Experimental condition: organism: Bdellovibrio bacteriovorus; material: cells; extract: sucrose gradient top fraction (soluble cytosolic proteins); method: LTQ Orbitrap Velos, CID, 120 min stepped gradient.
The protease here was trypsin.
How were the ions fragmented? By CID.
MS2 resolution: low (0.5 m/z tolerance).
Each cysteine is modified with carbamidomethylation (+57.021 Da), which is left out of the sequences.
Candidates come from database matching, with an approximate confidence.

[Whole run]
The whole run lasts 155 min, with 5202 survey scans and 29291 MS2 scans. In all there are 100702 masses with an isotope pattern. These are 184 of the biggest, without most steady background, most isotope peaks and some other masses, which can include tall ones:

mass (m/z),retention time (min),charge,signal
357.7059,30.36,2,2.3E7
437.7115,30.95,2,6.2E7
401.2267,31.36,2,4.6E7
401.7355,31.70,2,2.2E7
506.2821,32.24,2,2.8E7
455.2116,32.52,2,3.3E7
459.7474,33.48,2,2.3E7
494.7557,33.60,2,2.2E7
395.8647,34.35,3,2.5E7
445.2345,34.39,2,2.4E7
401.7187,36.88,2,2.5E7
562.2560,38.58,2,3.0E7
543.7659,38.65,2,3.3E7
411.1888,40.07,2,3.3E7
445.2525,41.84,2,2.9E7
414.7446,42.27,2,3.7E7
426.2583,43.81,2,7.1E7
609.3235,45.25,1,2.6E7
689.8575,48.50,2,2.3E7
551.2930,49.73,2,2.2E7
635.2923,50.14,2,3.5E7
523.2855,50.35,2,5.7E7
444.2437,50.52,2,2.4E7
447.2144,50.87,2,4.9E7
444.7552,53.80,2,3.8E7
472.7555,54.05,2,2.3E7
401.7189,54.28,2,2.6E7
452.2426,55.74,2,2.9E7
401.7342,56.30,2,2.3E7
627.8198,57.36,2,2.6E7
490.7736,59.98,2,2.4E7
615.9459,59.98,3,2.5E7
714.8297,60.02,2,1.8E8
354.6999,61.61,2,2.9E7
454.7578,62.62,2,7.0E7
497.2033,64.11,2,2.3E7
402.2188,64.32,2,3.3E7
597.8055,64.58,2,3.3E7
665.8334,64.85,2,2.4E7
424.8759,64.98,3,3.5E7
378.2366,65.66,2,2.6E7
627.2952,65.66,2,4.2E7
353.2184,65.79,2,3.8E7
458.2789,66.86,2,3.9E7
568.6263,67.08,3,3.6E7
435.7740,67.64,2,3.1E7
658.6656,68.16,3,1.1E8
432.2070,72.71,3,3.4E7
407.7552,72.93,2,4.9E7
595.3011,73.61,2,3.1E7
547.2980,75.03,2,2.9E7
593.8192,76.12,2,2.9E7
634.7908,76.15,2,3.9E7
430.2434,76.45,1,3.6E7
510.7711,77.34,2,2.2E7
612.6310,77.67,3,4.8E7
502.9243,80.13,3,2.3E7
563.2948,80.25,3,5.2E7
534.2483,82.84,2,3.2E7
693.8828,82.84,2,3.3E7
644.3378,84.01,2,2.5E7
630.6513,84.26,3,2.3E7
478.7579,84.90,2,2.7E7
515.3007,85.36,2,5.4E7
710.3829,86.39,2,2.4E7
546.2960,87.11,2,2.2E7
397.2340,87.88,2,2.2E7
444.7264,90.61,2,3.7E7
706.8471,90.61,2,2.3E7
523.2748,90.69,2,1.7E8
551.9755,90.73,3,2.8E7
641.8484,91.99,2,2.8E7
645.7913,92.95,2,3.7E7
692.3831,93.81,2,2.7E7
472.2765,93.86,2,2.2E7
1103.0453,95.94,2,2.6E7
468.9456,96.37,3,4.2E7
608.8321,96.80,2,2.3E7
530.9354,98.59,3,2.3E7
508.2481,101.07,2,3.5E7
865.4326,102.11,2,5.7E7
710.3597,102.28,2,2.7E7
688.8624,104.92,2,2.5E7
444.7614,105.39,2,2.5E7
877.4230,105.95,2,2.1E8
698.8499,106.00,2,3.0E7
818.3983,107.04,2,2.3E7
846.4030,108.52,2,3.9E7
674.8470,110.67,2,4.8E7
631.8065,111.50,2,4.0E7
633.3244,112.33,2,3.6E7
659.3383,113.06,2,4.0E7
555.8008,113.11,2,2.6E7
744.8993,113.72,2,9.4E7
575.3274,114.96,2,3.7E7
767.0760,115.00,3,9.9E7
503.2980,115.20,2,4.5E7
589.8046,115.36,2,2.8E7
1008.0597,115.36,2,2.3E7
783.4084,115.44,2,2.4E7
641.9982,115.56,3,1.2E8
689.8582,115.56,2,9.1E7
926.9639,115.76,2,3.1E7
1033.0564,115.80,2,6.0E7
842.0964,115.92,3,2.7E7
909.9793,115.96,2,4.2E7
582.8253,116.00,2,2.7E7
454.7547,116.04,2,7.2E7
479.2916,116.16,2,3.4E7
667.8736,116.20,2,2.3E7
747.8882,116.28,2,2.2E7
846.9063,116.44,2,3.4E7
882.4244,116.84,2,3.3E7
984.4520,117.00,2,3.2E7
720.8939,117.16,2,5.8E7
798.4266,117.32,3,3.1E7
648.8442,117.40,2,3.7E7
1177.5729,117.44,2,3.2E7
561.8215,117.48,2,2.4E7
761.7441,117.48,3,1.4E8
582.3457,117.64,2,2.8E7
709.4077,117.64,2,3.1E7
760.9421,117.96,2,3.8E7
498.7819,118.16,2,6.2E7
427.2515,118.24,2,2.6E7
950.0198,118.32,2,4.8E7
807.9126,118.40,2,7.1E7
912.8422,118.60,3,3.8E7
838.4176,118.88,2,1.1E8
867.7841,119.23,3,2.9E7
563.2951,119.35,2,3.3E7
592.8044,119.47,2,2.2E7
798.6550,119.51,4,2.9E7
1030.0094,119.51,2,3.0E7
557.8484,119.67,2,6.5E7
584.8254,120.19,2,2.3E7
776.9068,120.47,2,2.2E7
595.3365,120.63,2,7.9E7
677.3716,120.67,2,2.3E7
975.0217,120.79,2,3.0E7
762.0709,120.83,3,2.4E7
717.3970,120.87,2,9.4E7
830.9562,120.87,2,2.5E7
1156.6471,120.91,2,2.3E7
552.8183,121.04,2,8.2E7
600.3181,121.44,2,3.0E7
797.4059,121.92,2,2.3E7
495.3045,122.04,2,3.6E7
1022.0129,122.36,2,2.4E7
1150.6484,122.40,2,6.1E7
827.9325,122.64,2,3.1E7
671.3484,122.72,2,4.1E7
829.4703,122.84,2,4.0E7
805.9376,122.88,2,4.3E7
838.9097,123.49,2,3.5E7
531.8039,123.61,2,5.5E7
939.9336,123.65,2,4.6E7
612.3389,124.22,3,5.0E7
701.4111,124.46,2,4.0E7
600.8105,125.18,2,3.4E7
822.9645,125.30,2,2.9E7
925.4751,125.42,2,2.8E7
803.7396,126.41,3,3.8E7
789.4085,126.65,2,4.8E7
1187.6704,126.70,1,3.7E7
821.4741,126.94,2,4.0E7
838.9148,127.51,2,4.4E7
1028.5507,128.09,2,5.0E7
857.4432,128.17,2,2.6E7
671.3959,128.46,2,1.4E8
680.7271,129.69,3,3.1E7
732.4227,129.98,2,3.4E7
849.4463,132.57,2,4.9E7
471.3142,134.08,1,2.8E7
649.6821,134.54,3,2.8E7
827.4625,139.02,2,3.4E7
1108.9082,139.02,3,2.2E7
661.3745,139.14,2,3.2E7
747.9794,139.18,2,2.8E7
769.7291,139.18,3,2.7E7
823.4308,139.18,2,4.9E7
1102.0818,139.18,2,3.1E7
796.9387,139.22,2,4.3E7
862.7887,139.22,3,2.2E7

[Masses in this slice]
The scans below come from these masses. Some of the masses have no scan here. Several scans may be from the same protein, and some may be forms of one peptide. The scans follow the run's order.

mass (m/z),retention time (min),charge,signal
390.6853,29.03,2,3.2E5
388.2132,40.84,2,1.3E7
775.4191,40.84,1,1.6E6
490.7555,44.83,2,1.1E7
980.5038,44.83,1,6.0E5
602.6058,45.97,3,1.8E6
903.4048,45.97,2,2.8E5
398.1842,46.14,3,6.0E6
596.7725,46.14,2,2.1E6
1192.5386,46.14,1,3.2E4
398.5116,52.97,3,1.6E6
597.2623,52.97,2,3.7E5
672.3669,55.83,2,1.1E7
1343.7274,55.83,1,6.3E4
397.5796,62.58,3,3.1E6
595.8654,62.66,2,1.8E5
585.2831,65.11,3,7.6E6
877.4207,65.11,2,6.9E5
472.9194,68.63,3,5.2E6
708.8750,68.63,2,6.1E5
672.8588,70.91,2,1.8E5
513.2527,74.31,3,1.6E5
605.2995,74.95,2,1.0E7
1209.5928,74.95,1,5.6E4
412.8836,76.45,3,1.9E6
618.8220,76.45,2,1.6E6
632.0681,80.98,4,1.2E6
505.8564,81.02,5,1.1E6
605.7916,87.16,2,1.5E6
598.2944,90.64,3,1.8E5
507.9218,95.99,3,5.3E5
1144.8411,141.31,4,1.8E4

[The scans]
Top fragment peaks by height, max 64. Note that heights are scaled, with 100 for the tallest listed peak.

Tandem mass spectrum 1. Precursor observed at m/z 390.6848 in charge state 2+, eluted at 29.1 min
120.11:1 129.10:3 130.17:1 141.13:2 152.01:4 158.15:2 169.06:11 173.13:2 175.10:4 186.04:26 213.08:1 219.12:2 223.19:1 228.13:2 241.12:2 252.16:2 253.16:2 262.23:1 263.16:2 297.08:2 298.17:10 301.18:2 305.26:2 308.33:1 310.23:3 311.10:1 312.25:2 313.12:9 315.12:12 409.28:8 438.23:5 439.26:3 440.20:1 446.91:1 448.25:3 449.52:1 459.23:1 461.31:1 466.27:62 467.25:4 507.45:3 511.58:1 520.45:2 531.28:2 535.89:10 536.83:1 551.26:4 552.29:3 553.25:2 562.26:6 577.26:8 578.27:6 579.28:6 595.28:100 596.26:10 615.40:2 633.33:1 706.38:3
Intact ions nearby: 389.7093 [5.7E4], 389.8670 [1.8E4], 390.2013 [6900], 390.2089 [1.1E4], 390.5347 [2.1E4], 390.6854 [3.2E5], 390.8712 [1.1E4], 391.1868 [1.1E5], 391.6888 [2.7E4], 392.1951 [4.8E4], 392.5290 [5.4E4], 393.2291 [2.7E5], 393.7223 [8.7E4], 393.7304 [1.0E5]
Plausible peptides:
- GQEGSFR (0.99)
Protein: Serine protein kinase (prkA, Q6MR70)
Matched peaks:
169.06 b2-NH3
175.10 y1
186.04 b2
298.17 b3-NH3 or y5 2+
315.12 b3
409.28 y3
448.25 y4-H2O
466.27 y4
467.25 y4 13C
577.26 y5-H2O
595.28 y5
596.26 y5 13C
706.38 y6-NH3

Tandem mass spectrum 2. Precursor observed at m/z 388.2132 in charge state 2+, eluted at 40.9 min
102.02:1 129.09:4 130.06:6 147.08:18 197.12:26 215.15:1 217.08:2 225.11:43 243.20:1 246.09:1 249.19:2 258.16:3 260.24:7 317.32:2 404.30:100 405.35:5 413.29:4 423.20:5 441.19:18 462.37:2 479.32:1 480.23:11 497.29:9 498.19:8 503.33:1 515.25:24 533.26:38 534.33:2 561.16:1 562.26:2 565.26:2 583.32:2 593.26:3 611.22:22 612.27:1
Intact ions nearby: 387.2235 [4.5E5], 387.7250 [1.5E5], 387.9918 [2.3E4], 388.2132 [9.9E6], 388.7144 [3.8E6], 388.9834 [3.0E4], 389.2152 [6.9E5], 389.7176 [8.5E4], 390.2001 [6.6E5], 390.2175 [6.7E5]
Plausible peptides:
- ELESGLK (0.99)
Protein: Serine protein kinase (prkA, Q6MR70)
Matched peaks:
129.09 y1-H2O
130.06 y1-NH3
147.08 y1
225.11 b2-H2O
260.24 y2
317.32 y3
404.30 y4
405.35 y4 13C
441.19 b4-H2O
515.25 y5-H2O
533.26 y5
534.33 y5 13C
611.22 b6-H2O
612.27 b6-H2O 13C

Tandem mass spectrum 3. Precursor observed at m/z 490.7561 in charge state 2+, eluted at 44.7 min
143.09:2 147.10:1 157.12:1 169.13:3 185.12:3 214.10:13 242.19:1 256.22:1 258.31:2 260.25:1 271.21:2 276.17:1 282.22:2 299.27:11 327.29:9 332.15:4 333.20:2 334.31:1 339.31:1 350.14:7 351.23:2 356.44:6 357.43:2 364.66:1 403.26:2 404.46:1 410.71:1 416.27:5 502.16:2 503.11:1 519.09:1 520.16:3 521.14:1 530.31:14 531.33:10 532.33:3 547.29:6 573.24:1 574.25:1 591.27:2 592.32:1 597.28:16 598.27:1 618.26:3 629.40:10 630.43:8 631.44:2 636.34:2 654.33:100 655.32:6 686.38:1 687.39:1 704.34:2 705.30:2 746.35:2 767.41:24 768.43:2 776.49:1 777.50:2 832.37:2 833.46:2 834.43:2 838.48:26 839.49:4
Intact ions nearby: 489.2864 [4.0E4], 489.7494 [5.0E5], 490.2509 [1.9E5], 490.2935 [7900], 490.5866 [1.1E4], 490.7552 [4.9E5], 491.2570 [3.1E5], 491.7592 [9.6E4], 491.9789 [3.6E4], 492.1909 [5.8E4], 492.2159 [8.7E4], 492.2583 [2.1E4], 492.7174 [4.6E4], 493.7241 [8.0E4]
Plausible peptides:
- AAALGYGTEK (0.99)
Protein: Serine protein kinase (prkA, Q6MR70)
Matched peaks:
214.10 b3
258.31 y2-H2O
299.27 a4 or y5 2+
327.29 b4
416.27 y4-H2O
530.31 b6-NH3
547.29 b6
597.28 y5
598.27 y5 13C
654.33 y6
655.32 y6 13C
767.41 y7
768.43 y7 13C
834.43 b9
838.48 y8
839.49 y8 13C

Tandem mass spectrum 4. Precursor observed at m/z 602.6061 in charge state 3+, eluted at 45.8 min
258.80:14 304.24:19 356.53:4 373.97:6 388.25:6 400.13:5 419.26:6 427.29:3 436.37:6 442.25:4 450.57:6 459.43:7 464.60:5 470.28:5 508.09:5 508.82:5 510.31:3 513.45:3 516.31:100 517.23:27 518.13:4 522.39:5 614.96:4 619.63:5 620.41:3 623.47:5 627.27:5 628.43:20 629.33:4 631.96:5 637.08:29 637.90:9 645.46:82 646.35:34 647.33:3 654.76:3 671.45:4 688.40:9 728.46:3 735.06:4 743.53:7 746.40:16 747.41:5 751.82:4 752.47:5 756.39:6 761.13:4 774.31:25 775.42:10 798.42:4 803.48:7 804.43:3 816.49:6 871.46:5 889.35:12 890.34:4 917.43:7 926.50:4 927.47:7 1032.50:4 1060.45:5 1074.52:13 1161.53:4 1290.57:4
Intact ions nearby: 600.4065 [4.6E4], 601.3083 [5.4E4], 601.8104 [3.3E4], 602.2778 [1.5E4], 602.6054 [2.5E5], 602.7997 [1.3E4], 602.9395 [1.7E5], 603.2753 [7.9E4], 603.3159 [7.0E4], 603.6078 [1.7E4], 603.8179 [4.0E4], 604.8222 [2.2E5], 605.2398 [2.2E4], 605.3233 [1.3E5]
Plausible peptides:
- VRNQFTGNDEEPDER (0.99)
Protein: Serine protein kinase (prkA, Q6MR70)
Matched peaks:
258.80 y4 2+
304.24 y2
419.26 y3
459.43 b8 2+
516.31 y4
517.23 y4 13C
628.43 b5-NH3 or y5-NH3
637.08 b11-H2O 2+
645.46 y5 or b5
654.76 y11 2+
728.46 b6-H2O
746.40 b6
747.41 b6 13C
756.39 y6-H2O
774.31 y6
775.42 y6 13C
803.48 b7
804.43 b7 13C
816.49 b14 2+
889.35 y7
890.34 y7 13C
917.43 b8
1032.50 b9
1060.45 y9

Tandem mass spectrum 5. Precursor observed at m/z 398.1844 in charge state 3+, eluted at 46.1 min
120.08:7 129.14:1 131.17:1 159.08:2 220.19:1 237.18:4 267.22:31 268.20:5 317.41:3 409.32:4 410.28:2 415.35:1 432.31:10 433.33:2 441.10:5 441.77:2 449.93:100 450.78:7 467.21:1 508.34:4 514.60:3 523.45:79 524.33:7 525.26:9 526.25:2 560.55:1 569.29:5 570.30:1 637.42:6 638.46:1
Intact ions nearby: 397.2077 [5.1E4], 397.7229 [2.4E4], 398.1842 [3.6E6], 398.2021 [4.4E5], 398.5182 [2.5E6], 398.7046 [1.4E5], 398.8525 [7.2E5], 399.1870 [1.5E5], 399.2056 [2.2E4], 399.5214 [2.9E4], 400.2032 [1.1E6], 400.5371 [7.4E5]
Plausible peptides:
- FFDDVHNNGK (0.99)
Protein: Serine protein kinase (prkA, Q6MR70)
Matched peaks:
267.22 a2
432.31 y4
433.33 y4 13C
449.93 y8 2+
523.45 y9 2+
525.26 b4
526.25 b4 13C
569.29 y5
570.30 y5 13C

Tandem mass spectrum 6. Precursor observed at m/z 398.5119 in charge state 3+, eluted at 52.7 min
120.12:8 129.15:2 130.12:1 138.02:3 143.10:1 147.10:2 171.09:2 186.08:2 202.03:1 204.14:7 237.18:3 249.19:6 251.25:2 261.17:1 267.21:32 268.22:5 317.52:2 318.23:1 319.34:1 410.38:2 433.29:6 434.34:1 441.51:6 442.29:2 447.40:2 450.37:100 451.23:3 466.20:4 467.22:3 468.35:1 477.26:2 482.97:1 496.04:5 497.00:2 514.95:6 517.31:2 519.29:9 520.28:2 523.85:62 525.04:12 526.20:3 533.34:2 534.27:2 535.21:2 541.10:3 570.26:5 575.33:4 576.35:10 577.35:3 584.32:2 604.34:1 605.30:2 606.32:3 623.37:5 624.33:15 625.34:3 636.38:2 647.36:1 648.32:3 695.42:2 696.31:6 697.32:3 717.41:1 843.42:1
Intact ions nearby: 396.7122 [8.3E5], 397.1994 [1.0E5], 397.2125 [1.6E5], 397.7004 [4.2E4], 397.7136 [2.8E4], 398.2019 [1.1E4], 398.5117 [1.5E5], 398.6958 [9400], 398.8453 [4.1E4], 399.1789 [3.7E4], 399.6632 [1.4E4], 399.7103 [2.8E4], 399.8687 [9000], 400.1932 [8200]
Plausible peptides:
- FFDDVHNN[Deamidated]GK (0.85)
- FFDDVHN[Deamidated]NGK (0.15)
Protein: Serine protein kinase (prkA, Q6MR70)
Matched peaks (best match):
147.10 y1
204.14 y2
267.21 a2
433.29 y4
434.34 y4 13C
450.37 y8 2+
523.85 y9 2+
570.26 y5
624.33 b5
625.34 b5 13C

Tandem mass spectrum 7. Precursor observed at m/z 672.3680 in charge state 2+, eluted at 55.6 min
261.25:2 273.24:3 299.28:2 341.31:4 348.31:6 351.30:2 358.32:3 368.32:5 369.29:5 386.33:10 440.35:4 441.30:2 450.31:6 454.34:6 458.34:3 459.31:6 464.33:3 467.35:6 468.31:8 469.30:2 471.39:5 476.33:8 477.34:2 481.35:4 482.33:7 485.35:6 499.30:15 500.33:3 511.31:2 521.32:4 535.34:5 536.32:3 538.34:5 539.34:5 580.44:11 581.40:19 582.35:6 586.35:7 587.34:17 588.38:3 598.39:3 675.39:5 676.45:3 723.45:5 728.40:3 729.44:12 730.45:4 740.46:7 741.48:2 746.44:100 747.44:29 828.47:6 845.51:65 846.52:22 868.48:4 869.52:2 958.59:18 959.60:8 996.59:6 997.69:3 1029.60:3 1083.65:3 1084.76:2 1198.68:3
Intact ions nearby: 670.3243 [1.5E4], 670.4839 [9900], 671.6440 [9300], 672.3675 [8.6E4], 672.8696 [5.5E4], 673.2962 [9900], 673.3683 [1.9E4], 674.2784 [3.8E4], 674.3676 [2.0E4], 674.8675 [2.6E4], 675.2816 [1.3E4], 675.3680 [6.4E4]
Plausible peptides:
- LSNALVAAQQSNK (0.99)
Protein: Serine protein kinase (prkA, Q6MR70)
Matched peaks:
261.25 y2
348.31 y3
358.32 a4
368.32 b4-H2O
369.29 b4-NH3
386.33 b4
458.34 y4-H2O
459.31 y4-NH3
471.39 a5
476.33 y4
477.34 y4 13C
481.35 b5-H2O
482.33 b5-NH3
499.30 b5
500.33 b5 13C
580.44 b6-H2O
581.40 b6-NH3
582.35 b6-NH3 13C
586.35 y5-H2O
587.34 y5-NH3
588.38 y5-NH3 13C
598.39 b6
675.39 y6
723.45 b8-NH3
728.40 y7-H2O
729.44 y7-NH3
730.45 y7-NH3 13C
740.46 b8
741.48 b8 13C
746.44 y7
747.44 y7 13C
828.47 y8-NH3
845.51 y8
846.52 y8 13C
868.48 b9
869.52 b9 13C
958.59 y9
959.60 y9 13C
996.59 b10
997.69 b10 13C
1029.60 y10
1083.65 b11
1084.76 b11 13C

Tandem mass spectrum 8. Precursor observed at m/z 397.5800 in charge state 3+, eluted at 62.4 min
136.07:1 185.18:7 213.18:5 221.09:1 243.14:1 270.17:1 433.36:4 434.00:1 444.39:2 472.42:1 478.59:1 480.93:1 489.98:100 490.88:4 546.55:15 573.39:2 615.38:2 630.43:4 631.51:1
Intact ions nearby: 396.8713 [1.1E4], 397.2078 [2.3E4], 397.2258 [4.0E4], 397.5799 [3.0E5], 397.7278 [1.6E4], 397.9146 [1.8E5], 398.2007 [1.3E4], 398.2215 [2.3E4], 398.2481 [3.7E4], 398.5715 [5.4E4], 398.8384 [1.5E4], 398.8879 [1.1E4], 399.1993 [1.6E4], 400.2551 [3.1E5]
Plausible peptides:
- VILLHGPVGSAK (0.90)
Protein: Serine protein kinase (prkA, Q6MR70)
Matched peaks:
185.18 a2
213.18 b2
433.36 y9 2+
489.98 y10 2+
546.55 y11 2+
615.38 y7

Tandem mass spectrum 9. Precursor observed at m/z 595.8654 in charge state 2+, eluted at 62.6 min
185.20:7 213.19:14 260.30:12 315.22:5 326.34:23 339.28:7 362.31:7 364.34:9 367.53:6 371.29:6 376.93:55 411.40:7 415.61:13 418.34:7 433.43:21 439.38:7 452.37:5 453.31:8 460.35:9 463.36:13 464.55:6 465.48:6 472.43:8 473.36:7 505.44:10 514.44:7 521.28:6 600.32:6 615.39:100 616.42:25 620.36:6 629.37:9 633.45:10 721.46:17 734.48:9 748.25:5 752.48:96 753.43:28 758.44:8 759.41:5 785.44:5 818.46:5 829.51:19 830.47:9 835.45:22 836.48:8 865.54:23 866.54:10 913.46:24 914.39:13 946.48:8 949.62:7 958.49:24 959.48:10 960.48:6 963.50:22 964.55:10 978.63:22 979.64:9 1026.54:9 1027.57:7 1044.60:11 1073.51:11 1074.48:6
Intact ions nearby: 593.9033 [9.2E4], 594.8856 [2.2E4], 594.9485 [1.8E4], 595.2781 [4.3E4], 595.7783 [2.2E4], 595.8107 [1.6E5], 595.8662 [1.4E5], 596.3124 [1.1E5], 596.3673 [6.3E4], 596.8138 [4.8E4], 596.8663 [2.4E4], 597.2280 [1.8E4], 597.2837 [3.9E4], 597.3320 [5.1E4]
The same neutral mass as scan 8, at another charge and at about the same time. Shared peaks include scan 8's b2, y7 and y9 2+.
Plausible peptides:
- VILLHGPVGSAK (0.99)
Protein: Serine protein kinase (prkA, Q6MR70)
Matched peaks:
185.20 a2
213.19 b2
326.34 b3
362.31 y4
376.93 y8 2+
411.40 a4
433.43 y9 2+
439.38 b4
615.39 y7
616.42 y7 13C
633.45 b6
734.48 y8-H2O
752.48 y8
753.43 y8 13C
829.51 b8
830.47 b8 13C
865.54 y9
866.54 y9 13C
978.63 y10
979.64 y10 13C
1044.60 b11

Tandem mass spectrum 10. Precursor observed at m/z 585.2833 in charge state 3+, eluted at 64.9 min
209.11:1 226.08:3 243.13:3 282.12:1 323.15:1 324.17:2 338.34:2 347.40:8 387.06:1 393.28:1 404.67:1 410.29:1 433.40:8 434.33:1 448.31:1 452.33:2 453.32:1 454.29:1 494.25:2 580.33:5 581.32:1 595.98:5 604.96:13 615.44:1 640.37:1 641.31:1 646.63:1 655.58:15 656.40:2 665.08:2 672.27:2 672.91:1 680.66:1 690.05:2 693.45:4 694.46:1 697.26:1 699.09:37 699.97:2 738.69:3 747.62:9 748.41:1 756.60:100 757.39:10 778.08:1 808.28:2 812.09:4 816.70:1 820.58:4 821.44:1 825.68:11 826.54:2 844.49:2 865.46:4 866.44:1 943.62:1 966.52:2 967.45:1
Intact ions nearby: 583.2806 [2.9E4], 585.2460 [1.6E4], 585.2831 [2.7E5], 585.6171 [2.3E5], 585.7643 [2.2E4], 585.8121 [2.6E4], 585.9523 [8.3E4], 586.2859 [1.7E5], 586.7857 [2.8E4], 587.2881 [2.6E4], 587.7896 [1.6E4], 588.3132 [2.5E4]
Plausible peptides:
- NQDSTELTGDINYRK (0.99)
Protein: Serine protein kinase (prkA, Q6MR70)
Matched peaks:
226.08 b2-NH3
243.13 b2
347.40 y5 2+
433.40 y7 2+
580.33 y4
581.32 y4 13C
595.98 y10-H2O 2+
604.96 y10 2+
655.58 y11 2+
690.05 y12-H2O 2+
693.45 y5
694.46 y5 13C
699.09 y12 2+
747.62 y13-H2O 2+
756.60 y13 2+
820.58 y14 2+
865.46 y7
866.44 y7 13C
966.52 y8
967.45 y8 13C

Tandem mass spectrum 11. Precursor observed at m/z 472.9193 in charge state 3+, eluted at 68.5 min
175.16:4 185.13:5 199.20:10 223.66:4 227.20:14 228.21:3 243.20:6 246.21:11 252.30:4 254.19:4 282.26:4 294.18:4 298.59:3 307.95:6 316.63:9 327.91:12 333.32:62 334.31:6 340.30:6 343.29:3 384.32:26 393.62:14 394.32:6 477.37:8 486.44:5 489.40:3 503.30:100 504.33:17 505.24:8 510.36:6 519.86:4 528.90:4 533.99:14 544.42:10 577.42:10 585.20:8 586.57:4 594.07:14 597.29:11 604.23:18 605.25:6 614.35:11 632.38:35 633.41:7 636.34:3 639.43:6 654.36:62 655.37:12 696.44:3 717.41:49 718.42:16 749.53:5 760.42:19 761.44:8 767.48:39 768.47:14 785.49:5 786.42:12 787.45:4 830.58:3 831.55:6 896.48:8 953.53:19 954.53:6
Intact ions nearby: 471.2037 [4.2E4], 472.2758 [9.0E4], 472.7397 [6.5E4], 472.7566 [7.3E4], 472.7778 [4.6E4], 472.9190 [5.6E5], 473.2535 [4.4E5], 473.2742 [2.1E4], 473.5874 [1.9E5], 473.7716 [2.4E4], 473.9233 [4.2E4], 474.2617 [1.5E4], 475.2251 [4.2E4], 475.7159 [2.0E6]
Plausible peptides:
- ETVREGLEGISAR (0.99)
Protein: Serine protein kinase (prkA, Q6MR70)
Matched peaks:
175.16 y1
246.21 y2
316.63 y6 2+
327.91 b6-H2O 2+
333.32 y3
384.32 b7-H2O 2+
503.30 y5
504.33 y5 13C
533.99 b10-H2O 2+
544.42 y10 2+
577.42 b11-H2O 2+
586.57 b11 2+
594.07 y11 2+
597.29 b5-H2O
614.35 y6-H2O
632.38 y6
633.41 y6 13C
654.36 b6-H2O
655.37 b6-H2O 13C
767.48 b7-H2O
768.47 b7-H2O 13C
785.49 b7
896.48 b8-H2O
953.53 b9-H2O

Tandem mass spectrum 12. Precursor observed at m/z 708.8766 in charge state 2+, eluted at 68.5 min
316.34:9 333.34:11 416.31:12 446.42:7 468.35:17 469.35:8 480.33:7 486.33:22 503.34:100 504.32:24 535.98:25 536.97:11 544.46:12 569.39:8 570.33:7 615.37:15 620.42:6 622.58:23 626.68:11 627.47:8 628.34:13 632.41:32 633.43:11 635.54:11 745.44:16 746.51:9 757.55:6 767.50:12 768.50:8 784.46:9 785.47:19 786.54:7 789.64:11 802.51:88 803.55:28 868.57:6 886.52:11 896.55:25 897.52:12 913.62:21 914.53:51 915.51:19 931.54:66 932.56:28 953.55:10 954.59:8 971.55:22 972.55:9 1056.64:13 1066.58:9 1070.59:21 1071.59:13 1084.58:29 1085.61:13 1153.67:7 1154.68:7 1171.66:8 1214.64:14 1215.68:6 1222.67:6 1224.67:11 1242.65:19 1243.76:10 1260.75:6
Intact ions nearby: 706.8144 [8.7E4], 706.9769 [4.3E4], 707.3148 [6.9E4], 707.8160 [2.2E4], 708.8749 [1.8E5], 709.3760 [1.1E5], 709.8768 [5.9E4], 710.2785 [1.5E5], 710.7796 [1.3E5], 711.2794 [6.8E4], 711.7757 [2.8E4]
Same neutral mass as scan 11, at another charge and at about the same time. The peaks in common include that scan's b7, y3, y5, y6 and y10 2+.
Plausible peptides:
- ETVREGLEGISAR (0.99)
Protein: Serine protein kinase (prkA, Q6MR70)
Matched peaks:
333.34 y3
446.42 y4
468.35 b4-H2O
486.33 b4
503.34 y5
504.32 y5 13C
544.46 y10 2+
615.37 b5
632.41 y6
633.43 y6 13C
745.44 y7
746.51 y7 13C
757.55 a7
767.50 b7-H2O
784.46 y8-H2O
785.47 b7
786.54 b7 13C
802.51 y8
803.55 y8 13C
886.52 a8
896.55 b8-H2O
914.53 b8
915.51 b8 13C
931.54 y9
932.56 y9 13C
953.55 b9-H2O
971.55 b9
972.55 b9 13C
1056.64 a10
1066.58 b10-H2O
1070.59 y10-NH3
1071.59 y10-NH3 13C
1084.58 b10
1085.61 b10 13C
1153.67 b11-H2O
1154.68 b11-NH3
1171.66 b11
1224.67 b12-H2O
1242.65 b12
1243.76 b12 13C

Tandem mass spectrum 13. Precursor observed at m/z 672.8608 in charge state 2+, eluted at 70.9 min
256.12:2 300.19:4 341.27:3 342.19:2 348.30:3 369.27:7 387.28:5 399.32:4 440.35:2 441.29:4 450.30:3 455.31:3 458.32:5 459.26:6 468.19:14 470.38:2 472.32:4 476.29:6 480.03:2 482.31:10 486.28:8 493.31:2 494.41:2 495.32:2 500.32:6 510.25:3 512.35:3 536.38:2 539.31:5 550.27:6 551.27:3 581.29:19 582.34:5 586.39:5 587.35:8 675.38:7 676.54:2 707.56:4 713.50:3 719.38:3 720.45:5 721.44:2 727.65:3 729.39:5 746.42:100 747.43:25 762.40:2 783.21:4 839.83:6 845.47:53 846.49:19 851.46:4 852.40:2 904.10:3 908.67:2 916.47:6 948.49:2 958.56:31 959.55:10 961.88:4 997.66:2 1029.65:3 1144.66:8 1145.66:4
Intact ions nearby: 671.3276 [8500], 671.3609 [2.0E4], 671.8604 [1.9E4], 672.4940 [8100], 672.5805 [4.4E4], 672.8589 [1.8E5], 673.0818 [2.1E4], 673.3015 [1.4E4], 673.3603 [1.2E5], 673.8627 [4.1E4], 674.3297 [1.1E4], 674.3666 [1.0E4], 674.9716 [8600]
Relative to scan 7, this peptide measures about 0.99 Da heavier. Recurring here: that scan's y3, y4, y6, y7, y8, y9 and y10.
Plausible peptides:
- LSN[Deamidated]ALVAAQQSNK (0.98)
Protein: Serine protein kinase (prkA, Q6MR70)
Matched peaks:
348.30 y3
369.27 b4-H2O
387.28 b4
458.32 y4-H2O
459.26 y4-NH3
472.32 a5
476.29 y4
482.31 b5-H2O
500.32 b5
581.29 b6-H2O
586.39 y5-H2O
587.35 y5-NH3
675.38 y6
676.54 y6 13C
713.50 a8
729.39 y7-NH3
746.42 y7
747.43 y7 13C
845.47 y8
846.49 y8 13C
851.46 b9-H2O
958.56 y9
959.55 y9 13C
997.66 b10
1029.65 y10
1144.66 y11
1145.66 y11 13C

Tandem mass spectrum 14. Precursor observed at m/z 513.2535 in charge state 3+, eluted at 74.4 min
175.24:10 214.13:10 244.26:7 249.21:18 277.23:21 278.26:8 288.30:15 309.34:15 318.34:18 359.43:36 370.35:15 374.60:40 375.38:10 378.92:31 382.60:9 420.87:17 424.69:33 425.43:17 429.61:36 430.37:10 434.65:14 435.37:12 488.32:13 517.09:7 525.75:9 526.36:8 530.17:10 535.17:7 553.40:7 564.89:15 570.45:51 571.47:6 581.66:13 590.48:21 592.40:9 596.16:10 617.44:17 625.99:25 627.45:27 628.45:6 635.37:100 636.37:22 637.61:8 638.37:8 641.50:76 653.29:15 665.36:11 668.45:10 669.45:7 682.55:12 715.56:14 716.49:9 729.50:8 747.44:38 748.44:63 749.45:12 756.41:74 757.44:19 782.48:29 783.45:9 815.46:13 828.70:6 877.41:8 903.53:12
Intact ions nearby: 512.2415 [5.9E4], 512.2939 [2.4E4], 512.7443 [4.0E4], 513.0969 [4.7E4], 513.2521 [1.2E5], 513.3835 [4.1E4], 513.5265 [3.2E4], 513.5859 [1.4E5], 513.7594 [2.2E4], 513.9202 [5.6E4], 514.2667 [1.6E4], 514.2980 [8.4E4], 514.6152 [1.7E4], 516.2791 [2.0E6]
Plausible peptides:
- RLQDNEFM[Oxidation]EALR (0.99)
Protein: Serine protein kinase (prkA, Q6MR70)
Matched peaks:
175.24 y1
288.30 y2
318.34 y5 2+
359.43 y3
378.92 b6 2+
488.32 y4
525.75 b8 2+
590.48 b9 2+
625.99 b10 2+ or y10-H2O 2+
627.45 b5
628.45 b5 13C
635.37 y5
636.37 y5 13C
682.55 b11 2+ or y11-H2O 2+
756.41 b6
757.44 b6 13C
782.48 y6
783.45 y6 13C
903.53 b7

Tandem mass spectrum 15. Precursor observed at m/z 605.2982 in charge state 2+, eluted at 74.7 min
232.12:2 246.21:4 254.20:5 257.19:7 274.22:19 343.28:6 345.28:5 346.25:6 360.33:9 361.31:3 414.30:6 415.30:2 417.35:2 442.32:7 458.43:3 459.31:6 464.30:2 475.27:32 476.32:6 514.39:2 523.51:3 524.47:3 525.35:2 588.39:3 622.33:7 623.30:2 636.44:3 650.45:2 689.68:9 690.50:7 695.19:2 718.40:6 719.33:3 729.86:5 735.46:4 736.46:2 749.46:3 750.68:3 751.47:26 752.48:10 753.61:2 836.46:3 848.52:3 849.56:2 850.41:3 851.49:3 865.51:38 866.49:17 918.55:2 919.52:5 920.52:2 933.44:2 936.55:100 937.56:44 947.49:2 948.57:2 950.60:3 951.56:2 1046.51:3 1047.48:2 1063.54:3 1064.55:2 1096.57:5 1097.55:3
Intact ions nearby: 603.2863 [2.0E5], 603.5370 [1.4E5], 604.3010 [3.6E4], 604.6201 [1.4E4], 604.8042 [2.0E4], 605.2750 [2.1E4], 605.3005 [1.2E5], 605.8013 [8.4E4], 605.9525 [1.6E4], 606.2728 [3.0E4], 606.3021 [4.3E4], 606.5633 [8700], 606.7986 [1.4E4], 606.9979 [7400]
Plausible peptides:
- LCANYIDNVK (0.99)
Protein: Serine protein kinase (prkA, Q6MR70)
Matched peaks:
274.22 b2
343.28 y3-NH3
345.28 b3
360.33 y3
361.31 y3 13C
442.32 b4-NH3
459.31 b4
475.27 y4
476.32 y4 13C
588.39 y5
622.33 b5
623.30 b5 13C
718.40 b6-NH3
719.33 b6-NH3 13C
735.46 b6
736.46 b6 13C
751.47 y6
752.48 y6 13C
848.52 y7-NH3
849.56 y7-NH3 13C
850.41 b7
865.51 y7
866.49 y7 13C
918.55 y8-H2O
919.52 y8-NH3
920.52 y8-NH3 13C
936.55 y8
937.56 y8 13C
947.49 b8-NH3
948.57 b8-NH3 13C
1046.51 b9-NH3
1047.48 b9-NH3 13C
1063.54 b9
1064.55 b9 13C
1096.57 y9
1097.55 y9 13C

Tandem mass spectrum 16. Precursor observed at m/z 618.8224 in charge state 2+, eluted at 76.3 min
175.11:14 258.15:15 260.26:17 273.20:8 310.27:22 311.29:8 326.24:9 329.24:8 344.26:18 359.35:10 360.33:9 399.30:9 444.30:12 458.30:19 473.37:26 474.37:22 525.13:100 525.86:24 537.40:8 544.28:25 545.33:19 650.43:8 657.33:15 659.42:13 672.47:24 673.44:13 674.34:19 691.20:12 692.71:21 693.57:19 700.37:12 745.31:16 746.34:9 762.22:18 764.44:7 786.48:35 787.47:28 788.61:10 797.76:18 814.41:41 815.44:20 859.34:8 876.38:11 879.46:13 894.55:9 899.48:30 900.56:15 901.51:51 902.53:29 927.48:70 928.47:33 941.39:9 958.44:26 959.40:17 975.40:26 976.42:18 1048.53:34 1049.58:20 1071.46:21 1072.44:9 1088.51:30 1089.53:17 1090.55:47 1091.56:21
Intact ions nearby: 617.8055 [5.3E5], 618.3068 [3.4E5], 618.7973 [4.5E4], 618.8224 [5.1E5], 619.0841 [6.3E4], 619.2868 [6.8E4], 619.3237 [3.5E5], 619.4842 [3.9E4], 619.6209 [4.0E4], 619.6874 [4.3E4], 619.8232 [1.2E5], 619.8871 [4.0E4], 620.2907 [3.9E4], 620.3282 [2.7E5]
Plausible peptides:
- WRDEINIYK (0.99)
Protein: Serine protein kinase (prkA, Q6MR70)
Matched peaks:
310.27 y2
326.24 b2-NH3
458.30 b3
525.86 y8 2+
537.40 y4
650.43 y5
700.37 b5
814.41 b6
815.44 b6 13C
894.55 y7
927.48 b7
928.47 b7 13C
1090.55 b8
1091.56 b8 13C

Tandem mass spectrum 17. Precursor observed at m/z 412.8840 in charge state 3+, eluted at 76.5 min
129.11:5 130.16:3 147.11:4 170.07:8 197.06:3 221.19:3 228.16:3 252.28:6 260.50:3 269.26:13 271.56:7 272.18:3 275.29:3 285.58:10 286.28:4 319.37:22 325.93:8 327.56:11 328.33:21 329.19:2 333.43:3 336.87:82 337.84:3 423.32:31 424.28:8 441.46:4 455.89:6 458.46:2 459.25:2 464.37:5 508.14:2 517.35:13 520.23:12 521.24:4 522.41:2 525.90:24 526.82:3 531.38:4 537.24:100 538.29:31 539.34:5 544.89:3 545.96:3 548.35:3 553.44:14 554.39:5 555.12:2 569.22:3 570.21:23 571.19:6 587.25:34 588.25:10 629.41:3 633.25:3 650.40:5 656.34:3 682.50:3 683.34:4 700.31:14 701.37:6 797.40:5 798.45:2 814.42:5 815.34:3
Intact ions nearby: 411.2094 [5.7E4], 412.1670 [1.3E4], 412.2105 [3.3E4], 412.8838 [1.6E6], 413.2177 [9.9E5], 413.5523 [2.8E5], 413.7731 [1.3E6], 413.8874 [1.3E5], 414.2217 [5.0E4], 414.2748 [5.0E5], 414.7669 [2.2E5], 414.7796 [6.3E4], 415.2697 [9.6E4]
Same neutral mass as scan 16, in a different charge state and at about the same time. The peaks in common include scan 16's b5, b6, y4, y5 and y8 2+.
Plausible peptides:
- WRDEINIYK (0.99)
Protein: Serine protein kinase (prkA, Q6MR70)
Matched peaks:
147.11 y1
269.26 y4 2+
285.58 b4-NH3 2+ or b4-H2O 2+
423.32 y3
424.28 y3 13C
520.23 y4-NH3
521.24 y4-NH3 13C
525.90 y8 2+
537.24 y4
538.29 y4 13C
570.21 b4-NH3
571.19 b4-NH3 13C
587.25 b4
588.25 b4 13C
650.40 y5
700.31 b5
701.37 b5 13C
814.42 b6
815.34 b6 13C

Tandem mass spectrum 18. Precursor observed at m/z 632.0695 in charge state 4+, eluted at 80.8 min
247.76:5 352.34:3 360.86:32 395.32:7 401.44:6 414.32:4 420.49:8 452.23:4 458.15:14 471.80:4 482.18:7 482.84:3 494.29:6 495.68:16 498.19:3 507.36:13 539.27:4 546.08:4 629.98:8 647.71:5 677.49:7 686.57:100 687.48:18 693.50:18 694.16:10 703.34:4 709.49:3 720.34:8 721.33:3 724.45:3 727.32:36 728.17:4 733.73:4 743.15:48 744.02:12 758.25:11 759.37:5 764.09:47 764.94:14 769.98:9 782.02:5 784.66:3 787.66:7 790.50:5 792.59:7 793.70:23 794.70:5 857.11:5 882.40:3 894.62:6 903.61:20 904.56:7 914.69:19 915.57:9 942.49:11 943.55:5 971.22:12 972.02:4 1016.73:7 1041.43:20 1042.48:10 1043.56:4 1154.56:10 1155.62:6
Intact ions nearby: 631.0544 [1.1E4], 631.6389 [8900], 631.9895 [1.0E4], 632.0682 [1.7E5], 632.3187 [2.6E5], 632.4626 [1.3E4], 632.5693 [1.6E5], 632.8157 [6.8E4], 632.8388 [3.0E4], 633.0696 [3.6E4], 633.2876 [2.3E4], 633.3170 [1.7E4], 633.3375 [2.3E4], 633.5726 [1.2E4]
Plausible peptides:
- FAQTHIDEVIIGHTNEPEYRR (0.99)
Protein: Serine protein kinase (prkA, Q6MR70)
Matched peaks:
247.76 y3 2+
360.86 y5 2+
420.49 y10 3+
458.15 y11 3+
471.80 b8 2+
494.29 y3
495.68 y12 3+
629.98 y10 2+
686.57 y11 2+
693.50 y17 3+
703.34 y5-NH3
720.34 y5
721.33 y5 13C
727.32 y18 3+
743.15 y12 2+
769.98 y19 3+
782.02 b14 2+
792.59 y13 2+
793.70 y20 3+
857.11 y14 2+
903.61 b16 2+
914.69 y15 2+
942.49 b8
943.55 b8 13C
971.22 y16 2+
1016.73 b18 2+
1041.43 b9
1042.48 b9 13C
1154.56 b10
1155.62 b10 13C

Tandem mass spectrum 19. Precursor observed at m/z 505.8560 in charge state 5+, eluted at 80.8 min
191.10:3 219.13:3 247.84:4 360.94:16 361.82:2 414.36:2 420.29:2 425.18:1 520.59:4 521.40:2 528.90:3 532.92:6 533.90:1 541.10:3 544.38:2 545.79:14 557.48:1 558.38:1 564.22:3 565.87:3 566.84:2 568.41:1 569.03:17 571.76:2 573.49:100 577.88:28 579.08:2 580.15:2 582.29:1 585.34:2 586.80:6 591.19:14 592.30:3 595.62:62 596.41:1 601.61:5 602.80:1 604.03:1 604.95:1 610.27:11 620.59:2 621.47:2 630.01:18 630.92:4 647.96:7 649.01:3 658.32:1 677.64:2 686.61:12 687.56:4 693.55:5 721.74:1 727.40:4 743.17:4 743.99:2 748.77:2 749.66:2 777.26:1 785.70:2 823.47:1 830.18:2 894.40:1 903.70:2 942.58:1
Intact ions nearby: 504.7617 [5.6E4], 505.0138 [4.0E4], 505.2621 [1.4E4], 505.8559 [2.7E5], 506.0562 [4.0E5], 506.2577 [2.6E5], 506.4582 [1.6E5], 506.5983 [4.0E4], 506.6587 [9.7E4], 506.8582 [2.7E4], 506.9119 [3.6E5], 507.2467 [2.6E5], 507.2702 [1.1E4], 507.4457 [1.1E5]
Same neutral mass as scan 18, at another charge and at about the same time. Recurring here: that scan's y3 2+, y5 2+, y10 2+, y11 2+ and y12 2+.
Plausible peptides:
- FAQTHIDEVIIGHTNEPEYRR (0.99)
Protein: Serine protein kinase (prkA, Q6MR70)
Matched peaks:
191.10 a2
219.13 b2
247.84 y3 2+
360.94 y5 2+
532.92 y8 2+
569.03 b10-H2O 2+
577.88 b10 2+
610.27 y15 3+
630.01 y10 2+
686.61 y11 2+
743.17 y12 2+

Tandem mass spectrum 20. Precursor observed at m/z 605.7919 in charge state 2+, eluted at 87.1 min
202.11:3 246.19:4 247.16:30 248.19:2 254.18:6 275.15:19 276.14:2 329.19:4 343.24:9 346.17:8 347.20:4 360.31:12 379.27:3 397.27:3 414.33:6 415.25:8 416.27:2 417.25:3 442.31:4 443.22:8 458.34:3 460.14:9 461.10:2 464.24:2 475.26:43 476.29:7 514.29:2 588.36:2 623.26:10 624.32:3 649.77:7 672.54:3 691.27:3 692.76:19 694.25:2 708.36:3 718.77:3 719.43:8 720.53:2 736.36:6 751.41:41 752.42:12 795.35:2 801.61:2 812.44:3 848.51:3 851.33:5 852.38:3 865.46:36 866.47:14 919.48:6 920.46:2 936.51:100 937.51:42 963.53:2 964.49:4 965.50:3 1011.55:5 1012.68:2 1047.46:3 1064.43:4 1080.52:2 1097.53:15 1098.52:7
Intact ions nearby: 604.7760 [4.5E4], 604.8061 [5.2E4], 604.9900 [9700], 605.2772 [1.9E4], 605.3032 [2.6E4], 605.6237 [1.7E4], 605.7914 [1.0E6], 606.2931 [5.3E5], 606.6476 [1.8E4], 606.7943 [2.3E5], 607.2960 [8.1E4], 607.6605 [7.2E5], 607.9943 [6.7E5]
Compared with scan 15, the neutral mass is about 0.99 Da heavier. The peaks in common include that scan's y3, y4, y5 and y6.
Plausible peptides:
- LCAN[Deamidated]YIDNVK (0.75)
- something else (0.25)
Protein: Serine protein kinase (prkA, Q6MR70), if the peptide is right
Matched peaks:
343.24 y3-NH3
360.31 y3
442.31 b4-H2O
443.22 b4-NH3
458.34 y4-NH3
460.14 b4
461.10 b4 13C
475.26 y4
476.29 y4 13C
588.36 y5
623.26 b5
624.32 b5 13C
708.36 a6
719.43 b6-NH3
720.53 b6-NH3 13C
736.36 b6
751.41 y6
752.42 y6 13C
848.51 y7-H2O
851.33 b7
852.38 b7 13C
866.47 y7
919.48 y8-H2O
937.51 y8
1047.46 b9-NH3
1064.43 b9
1080.52 y9-NH3
1097.53 y9
1098.52 y9 13C

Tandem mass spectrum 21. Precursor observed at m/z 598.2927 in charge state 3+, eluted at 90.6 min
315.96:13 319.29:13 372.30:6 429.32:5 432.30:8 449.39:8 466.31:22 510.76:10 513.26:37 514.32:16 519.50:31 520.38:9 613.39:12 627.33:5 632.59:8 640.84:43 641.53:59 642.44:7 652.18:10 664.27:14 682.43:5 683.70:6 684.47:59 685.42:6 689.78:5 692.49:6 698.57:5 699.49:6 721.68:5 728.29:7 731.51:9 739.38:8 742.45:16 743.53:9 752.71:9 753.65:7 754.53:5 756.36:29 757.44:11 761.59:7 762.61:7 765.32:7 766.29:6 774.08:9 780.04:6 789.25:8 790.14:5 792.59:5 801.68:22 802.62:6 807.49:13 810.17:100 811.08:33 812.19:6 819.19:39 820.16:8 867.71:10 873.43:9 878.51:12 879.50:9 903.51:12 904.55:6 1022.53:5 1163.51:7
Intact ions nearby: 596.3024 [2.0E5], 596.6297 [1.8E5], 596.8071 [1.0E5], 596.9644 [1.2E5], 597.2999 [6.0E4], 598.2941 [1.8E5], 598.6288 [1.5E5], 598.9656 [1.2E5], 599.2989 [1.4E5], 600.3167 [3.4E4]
Compared with scan 14, the neutral mass is about 255.12 Da heavier. Recurring here: that scan's b5, b6 and b7.
Plausible peptides:
- RLQDNEFMEALRDR (0.90)
Protein: Serine protein kinase (prkA, Q6MR70)
Matched peaks:
315.96 y5 2+
513.26 b4
514.32 b4 13C
519.50 y8 2+
613.39 y5-NH3
627.33 b5
640.84 y10 2+
698.57 y11 2+
739.38 b6-NH3
742.45 y6-NH3
743.53 y6-NH3 13C
752.71 b12 2+
756.36 b6
757.44 b6 13C
810.17 b13 2+
819.19 y13 2+
873.43 y7-NH3
903.51 b7
904.55 b7 13C
1163.51 b9

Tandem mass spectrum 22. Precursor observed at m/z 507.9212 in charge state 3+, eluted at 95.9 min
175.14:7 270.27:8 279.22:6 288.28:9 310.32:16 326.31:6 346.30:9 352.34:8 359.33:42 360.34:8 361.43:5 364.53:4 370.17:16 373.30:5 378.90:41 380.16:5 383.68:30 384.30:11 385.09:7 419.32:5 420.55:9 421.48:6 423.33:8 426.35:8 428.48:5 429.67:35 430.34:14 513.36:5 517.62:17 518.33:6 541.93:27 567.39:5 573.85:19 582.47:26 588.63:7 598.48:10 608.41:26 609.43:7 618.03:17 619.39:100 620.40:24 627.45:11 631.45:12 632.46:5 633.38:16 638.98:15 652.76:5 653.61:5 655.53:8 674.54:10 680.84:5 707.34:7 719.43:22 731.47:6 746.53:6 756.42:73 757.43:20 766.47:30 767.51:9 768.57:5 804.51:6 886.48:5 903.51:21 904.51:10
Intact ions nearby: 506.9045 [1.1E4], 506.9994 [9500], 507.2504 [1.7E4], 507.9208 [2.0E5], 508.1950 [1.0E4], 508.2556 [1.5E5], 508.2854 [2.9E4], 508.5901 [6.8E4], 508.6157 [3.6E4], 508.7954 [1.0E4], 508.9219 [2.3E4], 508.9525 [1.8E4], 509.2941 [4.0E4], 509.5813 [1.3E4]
Relative to scan 14, this peptide measures about 16.00 Da lighter. The peaks in common include scan 14's b6, b6 2+, b7, y1, y2 and y3. Moved by the same mass, divided by the ion's charge: that scan's b9 2+ to 582.47, y5 to 619.39, y5 2+ to 310.32, y6 to 766.47.
Plausible peptides:
- RLQDNEFMEALR (0.99)
Protein: Serine protein kinase (prkA, Q6MR70)
Matched peaks:
175.14 y1
288.28 y2
310.32 y5 2+
359.33 y3
360.34 y3 13C
378.90 b6 2+
383.68 y6 2+
513.36 b4
582.47 b9 2+
618.03 b10 2+ or y10-H2O 2+
619.39 y5
620.40 y5 13C
674.54 b11 2+ or y11-H2O 2+
756.42 b6
757.43 b6 13C
766.47 y6
767.51 y6 13C
886.48 b7-NH3
903.51 b7
904.51 b7 13C

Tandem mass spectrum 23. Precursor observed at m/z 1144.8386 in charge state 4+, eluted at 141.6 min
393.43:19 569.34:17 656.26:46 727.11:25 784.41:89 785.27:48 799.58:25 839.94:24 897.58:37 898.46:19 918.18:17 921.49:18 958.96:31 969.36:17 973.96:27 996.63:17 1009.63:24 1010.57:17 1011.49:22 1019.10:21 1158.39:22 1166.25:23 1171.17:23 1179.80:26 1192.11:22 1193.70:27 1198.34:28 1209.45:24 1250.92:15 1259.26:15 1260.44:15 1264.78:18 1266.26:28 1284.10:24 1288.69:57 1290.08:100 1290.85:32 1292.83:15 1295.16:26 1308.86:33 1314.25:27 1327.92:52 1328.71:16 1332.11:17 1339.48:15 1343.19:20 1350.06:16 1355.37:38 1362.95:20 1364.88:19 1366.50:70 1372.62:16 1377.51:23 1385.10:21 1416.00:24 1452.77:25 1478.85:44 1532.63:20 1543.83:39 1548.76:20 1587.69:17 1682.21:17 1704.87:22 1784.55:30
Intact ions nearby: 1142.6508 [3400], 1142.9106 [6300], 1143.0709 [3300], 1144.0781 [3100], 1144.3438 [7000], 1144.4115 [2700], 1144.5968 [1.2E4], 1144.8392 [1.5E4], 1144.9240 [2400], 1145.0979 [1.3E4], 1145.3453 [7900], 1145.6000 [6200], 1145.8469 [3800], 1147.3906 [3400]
Plausible peptides:
- AFNFDGEFNVANRGMIEFVEVLKLDVAFLYDLLGASQEHR picked at isotope +2 (0.35)
- AFNFDGEFNVAN[Deamidated]RGMIEFVEVLKLDVAFLYDLLGASQEHR picked at isotope +1 (0.20)
- AFN[Deamidated]FDGEFNVANRGMIEFVEVLKLDVAFLYDLLGASQEHR picked at isotope +1 (0.15)
- AFNFDGEFN[Deamidated]VANRGMIEFVEVLKLDVAFLYDLLGASQEHR picked at isotope +1 (0.15)
Protein: Serine protein kinase (prkA, Q6MR70)
Matched peaks (best match):
569.34 y4
656.26 y5
784.41 y7
785.27 y7 13C
897.58 y8
898.46 y8 13C
973.96 y17 2+
1250.92 b22 2+
1288.69 y11
1332.11 y23 2+
1452.77 y25 2+ or y38 3+
1548.76 y13
1587.69 b28 2+
1682.21 y29 2+

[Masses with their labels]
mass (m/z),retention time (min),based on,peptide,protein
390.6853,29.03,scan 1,GQEGSFR,prkA
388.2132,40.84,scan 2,ELESGLK,prkA
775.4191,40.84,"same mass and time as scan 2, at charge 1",ELESGLK,prkA
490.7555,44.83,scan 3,AAALGYGTEK,prkA
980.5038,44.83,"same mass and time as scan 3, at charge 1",AAALGYGTEK,prkA
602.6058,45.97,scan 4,VRNQFTGNDEEPDER,prkA
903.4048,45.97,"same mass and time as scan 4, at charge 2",VRNQFTGNDEEPDER,prkA
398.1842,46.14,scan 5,FFDDVHNNGK,prkA
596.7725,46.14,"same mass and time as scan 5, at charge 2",FFDDVHNNGK,prkA
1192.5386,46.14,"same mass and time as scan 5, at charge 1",FFDDVHNNGK,prkA
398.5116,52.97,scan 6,FFDDVHNN[Deamidated]GK (site uncertain),prkA
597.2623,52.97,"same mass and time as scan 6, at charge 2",FFDDVHNN[Deamidated]GK (site uncertain),prkA
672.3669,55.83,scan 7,LSNALVAAQQSNK,prkA
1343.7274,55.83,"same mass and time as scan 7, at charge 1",LSNALVAAQQSNK,prkA
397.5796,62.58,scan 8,VILLHGPVGSAK,prkA
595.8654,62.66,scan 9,VILLHGPVGSAK,prkA
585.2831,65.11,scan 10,NQDSTELTGDINYRK,prkA
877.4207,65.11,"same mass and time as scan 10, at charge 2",NQDSTELTGDINYRK,prkA
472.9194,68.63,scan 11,ETVREGLEGISAR,prkA
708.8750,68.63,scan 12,ETVREGLEGISAR,prkA
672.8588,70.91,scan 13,LSN[Deamidated]ALVAAQQSNK,prkA
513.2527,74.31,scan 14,RLQDNEFM[Oxidation]EALR,prkA
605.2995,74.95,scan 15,LCANYIDNVK,prkA
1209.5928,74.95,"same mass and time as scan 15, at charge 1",LCANYIDNVK,prkA
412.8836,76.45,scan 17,WRDEINIYK,prkA
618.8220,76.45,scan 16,WRDEINIYK,prkA
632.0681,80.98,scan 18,FAQTHIDEVIIGHTNEPEYRR,prkA
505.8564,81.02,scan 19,FAQTHIDEVIIGHTNEPEYRR,prkA
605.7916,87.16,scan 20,LCAN[Deamidated]YIDNVK (uncertain),"prkA, if the peptide is right"
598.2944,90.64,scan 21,RLQDNEFMEALRDR,prkA
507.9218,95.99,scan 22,RLQDNEFMEALR,prkA
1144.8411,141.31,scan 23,AFNFDGEFNVANRGMIEFVEVLKLDVAFLYDLLGASQEHR picked at isotope +2 (uncertain),prkA

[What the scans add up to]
- Scans 1, 2, 3, 4, 5, 6, 7, 8, 9, 10, 11, 12, 13, 14, 15, 16, 17, 18, 19, 21, 22 and 23: 15 peptides of Serine protein kinase (prkA, Q6MR70). These scans cover residues 74-83, 102-111, 113-124, 196-202, 260-274, 286-325, 331-364, 376-384, 450-462, 468-480, 491-497, 544-553 and 561-575 of its 691 residues. Scan 20 may belong here too.